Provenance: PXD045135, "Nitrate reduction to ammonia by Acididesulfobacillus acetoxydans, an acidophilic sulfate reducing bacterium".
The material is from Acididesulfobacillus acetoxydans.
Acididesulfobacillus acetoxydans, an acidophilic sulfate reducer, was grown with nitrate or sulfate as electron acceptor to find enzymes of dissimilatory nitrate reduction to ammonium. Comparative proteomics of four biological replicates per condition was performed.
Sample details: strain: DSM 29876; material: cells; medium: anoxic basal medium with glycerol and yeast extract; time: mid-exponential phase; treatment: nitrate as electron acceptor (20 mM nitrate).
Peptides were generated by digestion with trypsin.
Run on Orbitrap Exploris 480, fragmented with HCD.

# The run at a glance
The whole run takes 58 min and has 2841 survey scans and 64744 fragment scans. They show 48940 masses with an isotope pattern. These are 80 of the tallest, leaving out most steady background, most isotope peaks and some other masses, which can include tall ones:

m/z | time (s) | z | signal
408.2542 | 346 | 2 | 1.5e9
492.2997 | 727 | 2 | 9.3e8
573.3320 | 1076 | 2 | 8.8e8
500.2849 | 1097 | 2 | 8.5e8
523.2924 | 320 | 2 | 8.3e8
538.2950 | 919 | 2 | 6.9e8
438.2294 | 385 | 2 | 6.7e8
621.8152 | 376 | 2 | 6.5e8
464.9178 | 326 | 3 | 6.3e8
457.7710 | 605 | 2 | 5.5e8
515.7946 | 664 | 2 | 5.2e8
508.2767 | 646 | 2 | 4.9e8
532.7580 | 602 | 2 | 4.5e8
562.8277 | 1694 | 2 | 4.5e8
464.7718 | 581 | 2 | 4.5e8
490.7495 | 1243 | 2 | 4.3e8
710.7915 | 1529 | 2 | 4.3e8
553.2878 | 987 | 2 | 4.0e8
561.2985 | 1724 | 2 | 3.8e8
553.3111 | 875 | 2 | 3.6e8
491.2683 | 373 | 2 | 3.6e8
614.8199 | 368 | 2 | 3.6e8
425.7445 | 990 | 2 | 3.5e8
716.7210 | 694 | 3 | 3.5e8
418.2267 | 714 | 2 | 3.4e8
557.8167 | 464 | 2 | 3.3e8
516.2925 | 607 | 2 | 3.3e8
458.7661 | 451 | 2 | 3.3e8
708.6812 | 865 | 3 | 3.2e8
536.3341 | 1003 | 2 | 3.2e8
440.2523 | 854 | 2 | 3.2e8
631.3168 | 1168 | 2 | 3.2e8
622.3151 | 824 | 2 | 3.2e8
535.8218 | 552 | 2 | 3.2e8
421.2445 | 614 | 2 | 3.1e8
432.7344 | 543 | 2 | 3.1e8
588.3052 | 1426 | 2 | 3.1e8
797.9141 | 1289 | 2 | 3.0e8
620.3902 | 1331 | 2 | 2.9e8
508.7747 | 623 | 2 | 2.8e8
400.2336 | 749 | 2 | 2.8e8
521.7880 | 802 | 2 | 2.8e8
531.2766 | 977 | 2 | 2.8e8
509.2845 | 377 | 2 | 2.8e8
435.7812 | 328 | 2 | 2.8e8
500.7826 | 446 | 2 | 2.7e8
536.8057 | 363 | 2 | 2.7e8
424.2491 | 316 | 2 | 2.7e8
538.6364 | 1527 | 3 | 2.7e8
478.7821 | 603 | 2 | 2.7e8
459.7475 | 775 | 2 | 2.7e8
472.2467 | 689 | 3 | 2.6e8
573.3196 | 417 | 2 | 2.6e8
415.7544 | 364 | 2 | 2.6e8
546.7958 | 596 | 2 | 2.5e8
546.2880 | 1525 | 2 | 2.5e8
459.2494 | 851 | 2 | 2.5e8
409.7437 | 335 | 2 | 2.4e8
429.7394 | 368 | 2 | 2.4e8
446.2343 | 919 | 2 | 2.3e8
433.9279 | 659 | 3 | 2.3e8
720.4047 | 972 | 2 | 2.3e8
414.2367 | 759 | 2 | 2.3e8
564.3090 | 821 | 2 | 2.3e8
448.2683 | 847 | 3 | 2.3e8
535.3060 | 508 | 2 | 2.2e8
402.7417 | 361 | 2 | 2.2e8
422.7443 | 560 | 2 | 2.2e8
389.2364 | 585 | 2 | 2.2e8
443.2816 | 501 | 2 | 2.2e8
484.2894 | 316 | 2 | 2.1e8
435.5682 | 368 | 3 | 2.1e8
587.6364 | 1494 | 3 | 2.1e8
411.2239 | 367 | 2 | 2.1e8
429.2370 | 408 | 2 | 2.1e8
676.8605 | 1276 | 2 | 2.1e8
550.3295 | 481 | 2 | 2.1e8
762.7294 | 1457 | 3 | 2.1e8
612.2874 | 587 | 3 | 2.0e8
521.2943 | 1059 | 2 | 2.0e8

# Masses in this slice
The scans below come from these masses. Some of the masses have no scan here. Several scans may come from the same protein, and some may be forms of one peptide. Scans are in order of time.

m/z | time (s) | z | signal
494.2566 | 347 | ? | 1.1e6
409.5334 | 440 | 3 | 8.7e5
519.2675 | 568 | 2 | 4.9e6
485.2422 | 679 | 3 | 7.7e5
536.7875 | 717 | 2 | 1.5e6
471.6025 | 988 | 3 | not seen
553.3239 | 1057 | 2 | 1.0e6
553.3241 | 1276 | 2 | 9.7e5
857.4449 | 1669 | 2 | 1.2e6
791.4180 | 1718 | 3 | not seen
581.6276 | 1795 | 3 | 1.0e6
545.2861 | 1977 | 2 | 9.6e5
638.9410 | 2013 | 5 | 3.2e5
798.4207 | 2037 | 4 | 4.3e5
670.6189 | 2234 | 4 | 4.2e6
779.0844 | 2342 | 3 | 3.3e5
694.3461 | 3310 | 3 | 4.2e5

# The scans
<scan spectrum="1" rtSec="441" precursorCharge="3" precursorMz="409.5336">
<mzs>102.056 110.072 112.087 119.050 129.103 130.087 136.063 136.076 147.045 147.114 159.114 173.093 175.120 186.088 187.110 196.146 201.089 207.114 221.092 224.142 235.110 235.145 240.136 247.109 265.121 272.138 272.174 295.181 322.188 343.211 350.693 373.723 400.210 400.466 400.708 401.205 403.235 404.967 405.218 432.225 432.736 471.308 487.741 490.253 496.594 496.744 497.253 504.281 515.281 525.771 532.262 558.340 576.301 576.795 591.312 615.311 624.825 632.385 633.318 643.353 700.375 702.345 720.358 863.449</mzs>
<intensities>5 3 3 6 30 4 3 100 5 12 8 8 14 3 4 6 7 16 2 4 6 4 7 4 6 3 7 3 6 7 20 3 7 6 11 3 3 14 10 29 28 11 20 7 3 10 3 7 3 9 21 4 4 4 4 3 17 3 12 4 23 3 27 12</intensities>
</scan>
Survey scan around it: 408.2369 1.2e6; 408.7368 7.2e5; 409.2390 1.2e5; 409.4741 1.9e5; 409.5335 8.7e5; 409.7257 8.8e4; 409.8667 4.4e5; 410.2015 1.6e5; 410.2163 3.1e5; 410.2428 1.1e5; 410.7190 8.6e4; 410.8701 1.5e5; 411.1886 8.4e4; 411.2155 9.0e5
Peak annotations: y1 +R at 175.120 | y2 +P at 272.174 | y3 +A at 343.211 | y4 +K at 471.308 | y6 +GD at 643.353 | y6(2+) at 322.188 | y7 +G at 700.375 | y7(2+) at 350.693 | y8 +Y at 863.449 | y8(2+) at 432.225 | y9(2+) +E at 496.744 | y10(2+) +A at 532.262 | b2 +YA at 235.110 | y9-H2O(2+) at 487.741 | a2 at 207.114 | int(AE-CO) at 173.093 | int(AE) at 201.089 | int(YG) at 221.092 | Imm-E at 102.056 | Imm-R-NH3 at 112.087 | Imm-Y at 136.076
Top candidate: YAEYGGDKAPR (99%)
From: Fumarate reductase/succinate dehydrogenase flavoprotein domain protein (DEACI_3800, A0A8S0Y4W5)

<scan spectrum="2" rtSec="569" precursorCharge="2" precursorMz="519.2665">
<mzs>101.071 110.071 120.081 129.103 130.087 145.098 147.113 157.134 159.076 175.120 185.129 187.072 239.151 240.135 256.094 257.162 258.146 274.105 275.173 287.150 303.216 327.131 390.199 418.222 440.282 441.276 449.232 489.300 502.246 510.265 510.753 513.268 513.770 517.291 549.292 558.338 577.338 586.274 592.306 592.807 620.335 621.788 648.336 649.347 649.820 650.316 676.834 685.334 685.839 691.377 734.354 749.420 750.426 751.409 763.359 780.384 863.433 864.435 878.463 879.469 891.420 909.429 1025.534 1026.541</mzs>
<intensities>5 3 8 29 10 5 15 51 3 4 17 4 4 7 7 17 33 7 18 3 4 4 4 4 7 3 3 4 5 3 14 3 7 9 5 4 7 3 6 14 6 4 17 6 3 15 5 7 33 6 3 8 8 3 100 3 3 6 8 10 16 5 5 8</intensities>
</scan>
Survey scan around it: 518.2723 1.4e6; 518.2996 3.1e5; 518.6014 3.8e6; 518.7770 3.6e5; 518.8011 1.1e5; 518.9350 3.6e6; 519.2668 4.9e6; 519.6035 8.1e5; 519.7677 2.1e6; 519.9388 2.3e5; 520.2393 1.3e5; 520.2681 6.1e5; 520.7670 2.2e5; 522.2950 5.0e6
Peak annotations: y1 +K at 147.113 | y2 +Q at 275.173 | y3 +D at 390.199 | y6 +NVM at 734.354 | b3 +FRN at 418.222 | b4 +V at 517.291 | b5 +M at 648.336 | b6 +D at 763.359 | b7 +Q at 891.420 | y1-H2O at 129.103 | y1-NH3 at 130.087 | y2-H2O at 257.162 | y2-NH3 at 258.146 | b2-NH3 at 287.150 | a5 at 620.335 | p-H2O(2+) at 510.265 | p-NH3(2+) at 510.753 | Imm-Q at 101.071 | Imm-F at 120.081
Top candidate: FRNVMDQK (99%)
From: Probable butyrate kinase (buk, A0A8S0VXN8)
Probably mixed in: ALADSAFETAHHRK, charge 3, m/z 518.60; its peaks: b2 at 185.129 | y2 at 303.216 | y4 at 577.338 | y6 at 749.420 | y7 at 878.463 | y8 at 1025.534

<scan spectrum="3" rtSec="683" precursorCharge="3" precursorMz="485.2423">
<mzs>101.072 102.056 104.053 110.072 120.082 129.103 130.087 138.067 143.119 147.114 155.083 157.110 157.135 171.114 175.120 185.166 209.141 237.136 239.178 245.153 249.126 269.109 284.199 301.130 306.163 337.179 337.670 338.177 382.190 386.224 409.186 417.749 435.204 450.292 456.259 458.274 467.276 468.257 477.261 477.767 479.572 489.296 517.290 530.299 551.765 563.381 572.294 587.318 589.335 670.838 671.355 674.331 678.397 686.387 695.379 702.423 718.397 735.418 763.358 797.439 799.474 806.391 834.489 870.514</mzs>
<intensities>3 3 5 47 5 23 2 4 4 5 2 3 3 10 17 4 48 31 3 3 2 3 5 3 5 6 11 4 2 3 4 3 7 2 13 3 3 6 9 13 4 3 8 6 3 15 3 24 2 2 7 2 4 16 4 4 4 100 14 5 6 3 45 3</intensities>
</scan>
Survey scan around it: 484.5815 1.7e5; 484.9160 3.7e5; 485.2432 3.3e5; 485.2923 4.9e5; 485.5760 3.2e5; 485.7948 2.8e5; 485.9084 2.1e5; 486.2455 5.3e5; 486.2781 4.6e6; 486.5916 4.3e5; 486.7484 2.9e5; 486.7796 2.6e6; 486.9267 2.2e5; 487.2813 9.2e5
Compared with scan 2, this peptide measures about 416.19 Da heavier. Shared peaks include scan 2's b4 and b6. Shifted by that mass: scan 2's y3 to 806.391 (y6 here).
Peak annotations: y1 +R at 175.120 | y2 +M at 306.163 | y3 +E at 435.204 | y6 +DQK at 806.391 | b4 at 517.290 | b6 +MD at 763.358 | y1-H2O at 157.110 | y5-NH3 at 674.331 | y5-H2O(2+) at 337.179 | y5-NH3(2+) at 337.670 | a4 at 489.296 | p-NH3(3+) at 479.572 | Imm-Q at 101.072 | Imm-E at 102.056 | Imm-M at 104.053 | Imm-F at 120.082
Top candidate: FRNVMDQKEMR (90%)
From: Probable butyrate kinase (buk, A0A8S0VXN8)
Probably mixed in: VAIVGPTGAGK, charge 2, m/z 485.29; its peaks: y1 at 147.114 | b2 at 171.114 | b3 at 284.199 | y6 at 530.299 | y7 at 587.318 | y8 at 686.387 | y9 at 799.474 | y10 at 870.514

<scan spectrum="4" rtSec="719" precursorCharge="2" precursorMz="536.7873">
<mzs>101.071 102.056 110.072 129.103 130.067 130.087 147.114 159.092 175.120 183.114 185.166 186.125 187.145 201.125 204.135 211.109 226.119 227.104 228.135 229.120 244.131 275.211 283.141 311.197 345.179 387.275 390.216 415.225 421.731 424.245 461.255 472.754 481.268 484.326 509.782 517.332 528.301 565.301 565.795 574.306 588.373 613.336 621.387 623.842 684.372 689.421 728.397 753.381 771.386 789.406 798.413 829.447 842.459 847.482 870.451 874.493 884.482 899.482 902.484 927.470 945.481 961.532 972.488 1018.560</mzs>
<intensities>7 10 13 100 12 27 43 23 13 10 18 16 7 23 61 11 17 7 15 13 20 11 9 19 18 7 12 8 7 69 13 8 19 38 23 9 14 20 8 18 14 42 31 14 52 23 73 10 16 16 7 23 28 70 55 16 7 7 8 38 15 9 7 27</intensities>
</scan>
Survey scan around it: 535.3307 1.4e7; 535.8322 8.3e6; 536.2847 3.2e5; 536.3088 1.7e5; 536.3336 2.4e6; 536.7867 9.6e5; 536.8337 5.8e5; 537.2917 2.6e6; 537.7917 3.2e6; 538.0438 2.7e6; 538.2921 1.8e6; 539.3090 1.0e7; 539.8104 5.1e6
Peak annotations: y1 +R at 175.120 | y3 +LV at 387.275 | y6 +PED at 728.397 | y7 +T at 829.447 | y7(2+) at 415.225 | b2 +DK at 244.131 | b3 +T at 345.179 | y5-H2O at 613.336 | b2-H2O at 226.119 | b2-NH3 at 227.104 | Imm-E at 102.056
Top candidate: DKTPEDLVR (99%)
From: Fumarate reductase/succinate dehydrogenase flavoprotein domain protein (DEACI_3800, A0A8S0Y4W5)

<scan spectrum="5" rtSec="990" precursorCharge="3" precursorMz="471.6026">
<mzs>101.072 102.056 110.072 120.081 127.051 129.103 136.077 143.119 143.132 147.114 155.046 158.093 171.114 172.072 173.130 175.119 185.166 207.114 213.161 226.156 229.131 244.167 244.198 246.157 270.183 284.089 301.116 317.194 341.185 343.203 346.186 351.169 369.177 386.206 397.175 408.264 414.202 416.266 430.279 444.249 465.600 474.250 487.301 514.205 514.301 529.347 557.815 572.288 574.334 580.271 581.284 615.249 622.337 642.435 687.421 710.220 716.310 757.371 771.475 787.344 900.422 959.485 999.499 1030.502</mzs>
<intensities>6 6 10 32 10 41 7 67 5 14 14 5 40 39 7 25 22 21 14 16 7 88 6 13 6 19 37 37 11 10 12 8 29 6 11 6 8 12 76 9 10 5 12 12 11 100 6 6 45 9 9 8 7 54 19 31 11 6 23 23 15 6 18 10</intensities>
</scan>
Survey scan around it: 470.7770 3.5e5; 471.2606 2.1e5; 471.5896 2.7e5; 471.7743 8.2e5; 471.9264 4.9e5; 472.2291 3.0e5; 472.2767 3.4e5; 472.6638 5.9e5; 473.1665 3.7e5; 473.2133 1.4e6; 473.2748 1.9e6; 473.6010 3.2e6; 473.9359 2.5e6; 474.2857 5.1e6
Peak annotations: y1 +R at 175.119 | y2 +A at 246.157 | y3 +A at 317.194 | y4 +V at 416.266 | y5 +A at 487.301 | y6 +S at 574.334 | y7 +L at 687.421 | y8(2+) +K at 408.264 | y10(2+) +PD at 514.301 | y11(2+) +S at 557.815 | b4 at 386.206 | y2-NH3 at 229.131 | b4-NH3 at 369.177 | b6-H2O at 580.271 | a1 at 101.072 | a2 at 158.093 | p-H2O(3+) at 465.600 | int(PDK) at 341.185 | int(DKLS) at 444.249
Top candidate: QGLSPDKLSAVAAR (99%)
From: Probable butyrate kinase (buk, A0A8S0VXN8)
Probably mixed in: GNELVLAAR, charge 2, m/z 471.77; its peaks: b2 at 172.072 | b3 at 301.116 | b4 at 414.202 | y4 at 430.279 | y5 at 529.347 | y6 at 642.435 | y7 at 771.475

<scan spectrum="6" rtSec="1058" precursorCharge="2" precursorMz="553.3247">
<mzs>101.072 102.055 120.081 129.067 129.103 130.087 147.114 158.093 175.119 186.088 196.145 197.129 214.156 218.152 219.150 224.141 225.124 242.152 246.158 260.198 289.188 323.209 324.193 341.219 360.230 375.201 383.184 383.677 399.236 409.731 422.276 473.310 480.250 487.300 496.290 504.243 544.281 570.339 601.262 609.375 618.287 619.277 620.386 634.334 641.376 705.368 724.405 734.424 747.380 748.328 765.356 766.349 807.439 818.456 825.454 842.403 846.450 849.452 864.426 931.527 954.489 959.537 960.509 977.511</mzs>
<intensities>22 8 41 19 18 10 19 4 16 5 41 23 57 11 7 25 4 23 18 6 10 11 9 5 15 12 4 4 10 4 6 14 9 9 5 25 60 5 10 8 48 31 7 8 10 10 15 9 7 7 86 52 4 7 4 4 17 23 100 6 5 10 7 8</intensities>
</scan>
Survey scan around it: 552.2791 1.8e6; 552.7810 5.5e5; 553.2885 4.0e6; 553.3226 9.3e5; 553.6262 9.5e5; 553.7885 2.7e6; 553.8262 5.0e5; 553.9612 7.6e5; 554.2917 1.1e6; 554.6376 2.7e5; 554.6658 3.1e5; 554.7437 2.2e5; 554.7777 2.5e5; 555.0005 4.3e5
Peak annotations: y1 +K at 147.114 | y2 +I at 260.198 | y7(2+) at 422.276 | b6 at 747.380 | b7 +V at 846.450 | b8 +I at 959.537 | y1-H2O at 129.103 | y1-NH3 at 130.087 | a7 at 818.456 | Imm-F at 120.081
Top candidate: FDTNRLVIK (55%)
From: Cell wall binding repeat 2 (DEACI_2069, A0A8S0WA60), if the peptide is right
Probably mixed in: QIVFNEEAR, charge 2, m/z 553.29; its peaks: y1 at 175.119 | b2 at 242.152 | y2 at 246.158 | b3 at 341.219 | y3 at 375.201 | y4 at 504.243 | y5 at 618.287 | y6 at 765.356 | y7 at 864.426 | y8 at 977.511

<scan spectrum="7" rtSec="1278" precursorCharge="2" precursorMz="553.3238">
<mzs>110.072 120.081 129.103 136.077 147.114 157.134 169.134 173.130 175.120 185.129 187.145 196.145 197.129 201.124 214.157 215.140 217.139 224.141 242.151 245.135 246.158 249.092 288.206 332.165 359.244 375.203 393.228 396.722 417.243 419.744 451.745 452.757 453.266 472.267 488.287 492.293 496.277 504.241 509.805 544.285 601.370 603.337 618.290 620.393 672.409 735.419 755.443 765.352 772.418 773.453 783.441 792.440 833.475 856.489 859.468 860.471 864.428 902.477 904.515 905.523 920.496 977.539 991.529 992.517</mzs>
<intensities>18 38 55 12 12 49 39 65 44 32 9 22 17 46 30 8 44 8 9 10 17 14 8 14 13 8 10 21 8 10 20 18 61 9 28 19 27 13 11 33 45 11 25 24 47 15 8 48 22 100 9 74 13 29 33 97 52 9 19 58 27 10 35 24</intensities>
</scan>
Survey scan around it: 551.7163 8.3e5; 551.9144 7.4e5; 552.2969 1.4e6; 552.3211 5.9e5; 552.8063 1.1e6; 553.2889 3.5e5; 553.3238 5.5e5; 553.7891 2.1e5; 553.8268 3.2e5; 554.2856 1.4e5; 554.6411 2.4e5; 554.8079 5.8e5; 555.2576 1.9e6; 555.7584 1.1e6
Peak annotations: y1 +R at 175.120 | y2 +A at 246.158 | y3 +F at 393.228 | y4 +V at 492.293 | y5 +K at 620.393 | y6 +D at 735.419 | y7 +G at 792.440 | y7(2+) at 396.722 | y8 +L at 905.523 | y8(2+) at 453.266 | y9(2+) +L at 509.805 | b2 +SL at 201.124 | a2 at 173.130 | Imm-F at 120.081
Top candidate: SLLGDKVFAR (99%)
From: Putative competence-damage inducible protein (cinA, A0A8S0XCI5)
Probably mixed in: ALM[Oxidation]TALEIAR, charge 2, m/z 552.81; its peaks: b2 at 185.129 | b3 at 332.165 | y3 at 359.244 | y4 at 488.287 | y5 at 601.370 | y6 at 672.409 | y7 at 773.453 | b8 at 859.468 | y8 at 920.496

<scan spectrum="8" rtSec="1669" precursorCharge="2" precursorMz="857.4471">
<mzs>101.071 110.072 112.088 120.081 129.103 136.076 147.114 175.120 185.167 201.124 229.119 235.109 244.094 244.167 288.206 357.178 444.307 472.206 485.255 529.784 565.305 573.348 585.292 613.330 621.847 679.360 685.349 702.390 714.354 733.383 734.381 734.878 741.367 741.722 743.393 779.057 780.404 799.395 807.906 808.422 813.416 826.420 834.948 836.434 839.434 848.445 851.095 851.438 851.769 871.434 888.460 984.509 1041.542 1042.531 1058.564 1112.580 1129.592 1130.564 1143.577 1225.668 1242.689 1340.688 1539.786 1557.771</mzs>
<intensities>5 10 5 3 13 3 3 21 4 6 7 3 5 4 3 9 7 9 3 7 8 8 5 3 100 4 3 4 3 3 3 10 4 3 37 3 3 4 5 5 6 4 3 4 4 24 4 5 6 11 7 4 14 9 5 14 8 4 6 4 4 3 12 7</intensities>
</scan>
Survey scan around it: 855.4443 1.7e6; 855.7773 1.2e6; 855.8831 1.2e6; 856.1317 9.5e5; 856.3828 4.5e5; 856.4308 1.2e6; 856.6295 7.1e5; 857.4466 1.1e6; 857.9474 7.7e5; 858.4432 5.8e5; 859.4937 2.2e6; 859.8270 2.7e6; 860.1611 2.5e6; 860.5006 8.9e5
Peak annotations: y1 +R at 175.120 | y3 +LR at 444.307 | y4 +E at 573.348 | y5 +E at 702.390 | y7 +GE at 888.460 | y9 +GL at 1058.564 | y9(2+) at 529.784 | y10 +A at 1129.592 | y10(2+) at 565.305 | y11 +L at 1242.689 | y11(2+) at 621.847 | y12(2+) +D at 679.360 | y13(2+) +Q at 743.393 | y14(2+) +E at 807.906 | b2 +VE at 229.119 | b3 +Q at 357.178 | b4 +D at 472.206 | b5 +L at 585.292 | b14 at 1539.786 | y6-H2O at 813.416 | y7-NH3 at 871.434 | y8-NH3 at 984.509 | y9-NH3 at 1041.542 | y10-NH3 at 1112.580 | y11-NH3 at 1225.668 | y11-NH3(2+) at 613.330 | y12-NH3 at 1340.688 | y13-H2O(2+) at 734.381 | y13-NH3(2+) at 734.878 | y14-NH3(2+) at 799.395 | b8-H2O at 808.422 | a2 at 201.124 | p-H2O(2+) at 848.445 | int(QD) at 244.094 | Imm-Q at 101.071 | Imm-R-NH3 at 112.088
Top candidate: VEQDLAGLGEEELRR (99%)
From: Triosephosphate isomerase (tpiA, A0A8S0WVL2)

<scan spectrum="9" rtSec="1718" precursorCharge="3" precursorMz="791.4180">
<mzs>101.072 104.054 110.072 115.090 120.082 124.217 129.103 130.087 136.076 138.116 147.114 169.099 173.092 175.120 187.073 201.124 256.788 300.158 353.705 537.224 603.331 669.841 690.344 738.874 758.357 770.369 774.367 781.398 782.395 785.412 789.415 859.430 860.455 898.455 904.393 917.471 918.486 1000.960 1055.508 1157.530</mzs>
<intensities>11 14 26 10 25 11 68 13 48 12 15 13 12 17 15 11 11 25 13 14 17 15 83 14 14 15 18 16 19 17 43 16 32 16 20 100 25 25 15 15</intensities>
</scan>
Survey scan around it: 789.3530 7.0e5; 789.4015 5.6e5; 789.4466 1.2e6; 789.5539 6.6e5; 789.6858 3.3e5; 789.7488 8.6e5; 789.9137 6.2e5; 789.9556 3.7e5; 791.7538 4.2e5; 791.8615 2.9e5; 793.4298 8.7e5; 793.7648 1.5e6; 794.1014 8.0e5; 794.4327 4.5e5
Peak annotations: y1 +R at 175.120 | y6 at 690.344 | y7 +V at 789.415 | y8 +A at 860.455 | y9 +G at 917.471 | b2 +EG at 187.073 | b3 +L at 300.158 | p-H2O(3+) at 785.412 | Imm-Q at 101.072
Top candidate: EGLLGVKQESLDSVGAVSEEVAR (90%)
From: Putative competence-damage inducible protein (cinA, A0A8S0XCI5)

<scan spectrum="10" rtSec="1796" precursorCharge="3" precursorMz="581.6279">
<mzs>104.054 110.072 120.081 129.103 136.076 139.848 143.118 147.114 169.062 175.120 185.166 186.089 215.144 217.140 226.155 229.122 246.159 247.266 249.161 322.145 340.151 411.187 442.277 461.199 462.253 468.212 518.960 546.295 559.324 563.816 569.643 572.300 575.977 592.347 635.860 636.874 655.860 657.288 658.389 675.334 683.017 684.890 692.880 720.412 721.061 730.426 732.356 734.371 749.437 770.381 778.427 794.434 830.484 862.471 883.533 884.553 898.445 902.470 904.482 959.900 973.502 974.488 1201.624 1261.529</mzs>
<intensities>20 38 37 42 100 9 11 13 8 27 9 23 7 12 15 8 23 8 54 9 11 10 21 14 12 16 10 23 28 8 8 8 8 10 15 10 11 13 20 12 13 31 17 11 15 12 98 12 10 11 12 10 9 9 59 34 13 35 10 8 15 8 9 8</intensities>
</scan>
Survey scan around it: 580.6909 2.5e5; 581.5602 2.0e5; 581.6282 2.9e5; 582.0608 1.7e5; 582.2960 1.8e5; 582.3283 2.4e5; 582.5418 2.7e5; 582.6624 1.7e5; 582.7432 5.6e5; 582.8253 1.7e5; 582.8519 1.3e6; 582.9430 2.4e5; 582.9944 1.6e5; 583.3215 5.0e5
Peak annotations: y1 +R at 175.120 | y4 +EEL at 546.295 | y5 +E at 675.334 | y6 +G at 732.356 | y8 +GL at 902.470 | y9 +A at 973.502 | y11 +DL at 1201.624 | b2 +GQ at 186.089 | b6 at 657.288 | b7 +L at 770.381 | b9 +AG at 898.445 | b2-NH3 at 169.062
Top candidate: GQVEQDLAGLGEEELR (99%)
From: Triosephosphate isomerase (tpiA, A0A8S0WVL2)

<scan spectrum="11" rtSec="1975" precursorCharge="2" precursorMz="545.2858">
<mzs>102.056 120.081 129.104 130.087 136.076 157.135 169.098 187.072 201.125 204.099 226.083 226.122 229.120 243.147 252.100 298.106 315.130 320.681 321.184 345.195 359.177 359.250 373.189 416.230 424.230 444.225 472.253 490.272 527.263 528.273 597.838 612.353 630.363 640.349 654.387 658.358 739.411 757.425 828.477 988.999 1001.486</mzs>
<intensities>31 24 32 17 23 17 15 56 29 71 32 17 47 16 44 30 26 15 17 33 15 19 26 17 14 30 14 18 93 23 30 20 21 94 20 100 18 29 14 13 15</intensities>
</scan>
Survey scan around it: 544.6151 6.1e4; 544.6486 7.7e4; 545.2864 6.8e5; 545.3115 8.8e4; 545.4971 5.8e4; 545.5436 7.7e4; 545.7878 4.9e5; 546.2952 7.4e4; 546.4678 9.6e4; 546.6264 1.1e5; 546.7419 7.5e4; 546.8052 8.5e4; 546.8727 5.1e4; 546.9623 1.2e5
Peak annotations: y2 +NA at 204.099 | b2 +PA at 169.098 | b3 +G at 226.122 | b4 +F at 373.189 | b5 +A at 444.225 | b7 +TL at 658.358 | b8 +V at 757.425 | y2-NH3 at 187.072 | y3-H2O at 315.130 | y5-NH3 at 528.273 | b6-H2O at 527.263 | b7-H2O at 640.349 | b8-H2O at 739.411 | a4 at 345.195 | a5 at 416.230 | a7 at 630.363 | int(VE-CO) at 201.125 | int(VE) at 229.120 | Imm-E at 102.056 | Imm-F at 120.081
Top candidate: PAGFATLVENA (99%)
From: Triosephosphate isomerase (tpiA, A0A8S0WVL2)

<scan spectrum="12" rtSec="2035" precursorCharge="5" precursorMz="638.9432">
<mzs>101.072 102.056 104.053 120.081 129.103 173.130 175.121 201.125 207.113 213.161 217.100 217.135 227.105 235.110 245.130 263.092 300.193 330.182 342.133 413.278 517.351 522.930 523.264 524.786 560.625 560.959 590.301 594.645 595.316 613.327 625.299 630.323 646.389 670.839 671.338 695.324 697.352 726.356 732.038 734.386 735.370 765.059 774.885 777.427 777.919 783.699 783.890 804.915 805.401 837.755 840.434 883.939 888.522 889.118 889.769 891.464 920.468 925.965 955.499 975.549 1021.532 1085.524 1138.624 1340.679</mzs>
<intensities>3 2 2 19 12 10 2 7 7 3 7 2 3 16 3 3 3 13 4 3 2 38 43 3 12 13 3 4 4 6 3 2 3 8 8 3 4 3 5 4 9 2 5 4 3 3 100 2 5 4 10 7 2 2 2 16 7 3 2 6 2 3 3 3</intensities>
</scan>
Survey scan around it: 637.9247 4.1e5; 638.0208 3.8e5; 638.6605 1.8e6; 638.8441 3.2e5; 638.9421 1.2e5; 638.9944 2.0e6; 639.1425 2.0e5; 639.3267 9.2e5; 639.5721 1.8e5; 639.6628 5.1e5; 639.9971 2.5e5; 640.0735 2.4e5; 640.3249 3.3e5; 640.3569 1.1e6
Peak annotations: y1 +R at 175.121 | y12(2+) at 777.427 | y14(2+) +PM at 891.464 | y14(3+) at 594.645 | y15(2+) +Q at 955.499 | y17(2+) +EM at 1085.524 | y19(3+) +PF at 805.401 | y20(3+) +P at 837.755 | y22(3+) +PG at 889.118 | b2 +TV at 201.125 | b3 +V at 300.193 | b4 +I at 413.278 | b24(3+) at 920.468 | a2 at 173.130 | Imm-Q at 101.072 | Imm-E at 102.056 | Imm-M at 104.053 | Imm-F at 120.081
Top candidate: TVVILPGPPFEMQPMFENHVRPELEKR (90%)
From: Putative competence-damage inducible protein (cinA, A0A8S0XCI5)

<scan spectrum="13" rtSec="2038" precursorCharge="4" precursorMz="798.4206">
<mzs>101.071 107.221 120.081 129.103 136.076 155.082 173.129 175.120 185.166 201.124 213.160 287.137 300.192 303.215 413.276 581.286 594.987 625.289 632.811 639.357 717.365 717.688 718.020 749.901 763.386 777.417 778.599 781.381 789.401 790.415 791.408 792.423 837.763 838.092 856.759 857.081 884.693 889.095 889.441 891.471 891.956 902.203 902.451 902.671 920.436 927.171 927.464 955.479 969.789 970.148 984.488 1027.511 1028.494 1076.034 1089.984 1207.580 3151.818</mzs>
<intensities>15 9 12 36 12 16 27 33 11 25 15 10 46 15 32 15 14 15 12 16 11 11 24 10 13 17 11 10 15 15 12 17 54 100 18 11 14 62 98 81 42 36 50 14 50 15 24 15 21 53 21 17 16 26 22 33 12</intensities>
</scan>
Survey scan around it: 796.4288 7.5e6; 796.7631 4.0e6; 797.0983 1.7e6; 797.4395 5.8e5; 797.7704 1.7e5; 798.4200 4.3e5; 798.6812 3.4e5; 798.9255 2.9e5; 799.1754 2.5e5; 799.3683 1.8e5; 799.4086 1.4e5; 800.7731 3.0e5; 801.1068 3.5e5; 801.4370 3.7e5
The same neutral mass as scan 12, at another charge and at about the same time. The peaks in common include scan 12's b2, b3, b4, y1, y12(2+), y14(2+), y15(2+) and y20(3+).
Peak annotations: y1 +R at 175.120 | y2 +K at 303.215 | y10(2+) at 639.357 | y12(2+) +FE at 777.417 | y14(2+) +PM at 891.471 | y15(2+) +Q at 955.479 | y19(2+) at 1207.580 | y20(3+) +P at 837.763 | y21(3+) +G at 856.759 | y22(3+) +P at 889.095 | b2 +TV at 201.124 | b3 +V at 300.192 | b4 +I at 413.276 | a2 at 173.129 | Imm-Q at 101.071 | Imm-F at 120.081 | y20(3+) isotope at 838.092
Top candidate: TVVILPGPPFEMQPMFENHVRPELEKR (99%)
From: Putative competence-damage inducible protein (cinA, A0A8S0XCI5)

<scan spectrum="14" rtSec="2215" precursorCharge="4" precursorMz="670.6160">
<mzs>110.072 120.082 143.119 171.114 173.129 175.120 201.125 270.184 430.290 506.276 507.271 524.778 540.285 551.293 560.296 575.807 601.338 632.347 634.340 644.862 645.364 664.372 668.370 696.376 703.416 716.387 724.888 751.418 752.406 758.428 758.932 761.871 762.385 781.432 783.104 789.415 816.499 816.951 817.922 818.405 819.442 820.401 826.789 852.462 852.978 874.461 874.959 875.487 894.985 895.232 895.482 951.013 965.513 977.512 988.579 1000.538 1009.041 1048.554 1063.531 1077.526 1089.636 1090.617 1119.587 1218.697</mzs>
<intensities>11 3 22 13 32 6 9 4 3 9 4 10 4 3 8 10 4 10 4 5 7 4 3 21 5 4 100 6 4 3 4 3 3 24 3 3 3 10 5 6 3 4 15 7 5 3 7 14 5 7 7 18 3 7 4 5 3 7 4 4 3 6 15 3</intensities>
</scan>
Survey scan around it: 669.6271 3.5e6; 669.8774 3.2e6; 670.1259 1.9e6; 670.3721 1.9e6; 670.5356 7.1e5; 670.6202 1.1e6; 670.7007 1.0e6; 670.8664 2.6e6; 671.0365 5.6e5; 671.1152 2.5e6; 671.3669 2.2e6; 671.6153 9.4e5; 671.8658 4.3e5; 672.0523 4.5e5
Peak annotations: y1 +R at 175.120 | y8 at 875.487 | y9 +L at 988.579 | y10 +T at 1089.636 | y12(2+) +AQ at 644.862 | y14(2+) +NI at 758.428 | b2 +SL at 201.125 | b8 at 820.401 | b11 +ATA at 1063.531 | y5-NH3 at 601.338 | a2 at 173.129 | Imm-F at 120.082 | y12(2+) isotope at 645.364 | y14(2+) isotope at 758.932
Top candidate: SLGGSDRFATAVNIAQTLGSLEKVSR selected as M+2 (80%); or SLGGSDRFATAVN[Deamidated]IAQTLGSLEKVSR selected as M+1 (5%)
Either deamidation, or the instrument picked a heavier isotope.
From: Cell wall binding repeat 2 (DEACI_2069, A0A8S0WA60)

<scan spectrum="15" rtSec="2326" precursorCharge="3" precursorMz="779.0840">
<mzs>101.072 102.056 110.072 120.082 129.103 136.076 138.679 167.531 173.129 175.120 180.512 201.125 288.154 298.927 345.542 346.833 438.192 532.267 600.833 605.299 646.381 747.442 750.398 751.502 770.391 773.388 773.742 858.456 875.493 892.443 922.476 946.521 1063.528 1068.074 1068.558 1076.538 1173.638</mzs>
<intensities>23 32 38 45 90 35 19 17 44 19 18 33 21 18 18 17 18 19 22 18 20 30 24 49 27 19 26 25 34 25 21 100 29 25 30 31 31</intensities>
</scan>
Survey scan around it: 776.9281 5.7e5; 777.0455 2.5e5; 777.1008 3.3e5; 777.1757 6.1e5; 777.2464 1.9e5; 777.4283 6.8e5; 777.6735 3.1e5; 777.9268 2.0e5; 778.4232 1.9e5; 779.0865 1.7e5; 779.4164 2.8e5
Peak annotations: y6 at 646.381 | y7 +T at 747.442 | y8 +Q at 875.493 | y9 +A at 946.521 | y11 +NI at 1173.638 | y21(2+) at 1068.074 | b2 +SL at 201.125 | b11 at 1063.528 | b11(2+) at 532.267 | y1-H2O at 129.103 | y8-NH3 at 858.456 | a2 at 173.129 | Imm-Q at 101.072 | Imm-E at 102.056 | Imm-F at 120.082
Top candidate: SLGGSDRFATAVNIAQTLGSLEK (90%)
From: Cell wall binding repeat 2 (DEACI_2069, A0A8S0WA60)

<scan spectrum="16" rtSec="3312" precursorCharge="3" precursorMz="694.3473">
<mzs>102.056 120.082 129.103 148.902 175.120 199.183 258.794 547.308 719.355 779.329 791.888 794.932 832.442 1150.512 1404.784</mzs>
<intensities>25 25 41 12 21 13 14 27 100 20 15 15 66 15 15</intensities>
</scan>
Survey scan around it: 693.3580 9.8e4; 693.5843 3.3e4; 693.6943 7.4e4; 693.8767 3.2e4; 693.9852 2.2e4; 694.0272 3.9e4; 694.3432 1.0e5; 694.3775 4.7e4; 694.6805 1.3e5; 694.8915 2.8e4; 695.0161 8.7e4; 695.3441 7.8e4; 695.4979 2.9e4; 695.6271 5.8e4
Peak annotations: y1 +R at 175.120 | y4 +LMQ at 547.308 | y6 +GD at 719.355 | y7 +L at 832.442 | b11 at 1150.512 | Imm-E at 102.056 | Imm-F at 120.082
Top candidate: VFGMGESAIEEVLGDLMQR (90%)
From: Putative competence-damage inducible protein (cinA, A0A8S0XCI5)

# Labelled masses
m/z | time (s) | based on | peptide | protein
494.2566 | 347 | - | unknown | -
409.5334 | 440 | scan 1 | YAEYGGDKAPR | Fumarate reductase/succinate dehydrogenase flavoprotein domain protein (A0A8S0Y4W5)
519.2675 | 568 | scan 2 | FRNVMDQK | buk
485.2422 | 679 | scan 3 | FRNVMDQKEMR | buk
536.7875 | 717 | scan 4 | DKTPEDLVR | Fumarate reductase/succinate dehydrogenase flavoprotein domain protein (A0A8S0Y4W5)
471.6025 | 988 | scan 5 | QGLSPDKLSAVAAR | buk
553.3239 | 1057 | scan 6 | FDTNRLVIK (uncertain) | Cell wall binding repeat 2 (A0A8S0WA60), if the peptide is right
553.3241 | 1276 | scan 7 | SLLGDKVFAR | cinA
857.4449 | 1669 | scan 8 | VEQDLAGLGEEELRR | tpiA
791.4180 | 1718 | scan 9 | EGLLGVKQESLDSVGAVSEEVAR | cinA
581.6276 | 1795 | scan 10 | GQVEQDLAGLGEEELR | tpiA
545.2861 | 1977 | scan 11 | PAGFATLVENA | tpiA
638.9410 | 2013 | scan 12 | TVVILPGPPFEMQPMFENHVRPELEKR | cinA
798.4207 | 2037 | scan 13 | TVVILPGPPFEMQPMFENHVRPELEKR | cinA
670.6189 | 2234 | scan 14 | SLGGSDRFATAVNIAQTLGSLEKVSR selected as M+2 (uncertain) | Cell wall binding repeat 2 (A0A8S0WA60)
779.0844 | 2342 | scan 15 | SLGGSDRFATAVNIAQTLGSLEK | Cell wall binding repeat 2 (A0A8S0WA60)
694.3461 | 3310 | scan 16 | VFGMGESAIEEVLGDLMQR | cinA

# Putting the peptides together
- Scans 1 and 4: 2 peptides of Fumarate reductase/succinate dehydrogenase flavoprotein domain protein (DEACI_3800, A0A8S0Y4W5). These scans cover residues 74-82 and 282-292 of its 583 residues.
- Scans 2, 3 and 5: 3 peptides of Probable butyrate kinase (buk, A0A8S0VXN8). These scans cover residues 39-49 and 60-73 of its 351 residues.
- Scans 7, 9, 12, 13 and 16: 4 peptides of Putative competence-damage inducible protein (cinA, A0A8S0XCI5). These scans cover residues 145-171, 186-204, 245-254 and 312-334 of its 420 residues.
- Scans 8, 10 and 11: 3 peptides of Triosephosphate isomerase (tpiA, A0A8S0WVL2). These scans cover residues 147-163 and 241-251 of its 251 residues.
- Scans 14 and 15: 2 peptides of Cell wall binding repeat 2 (DEACI_2069, A0A8S0WA60). These scans cover residues 154-179 of its 898 residues. Scan 6 may belong here too.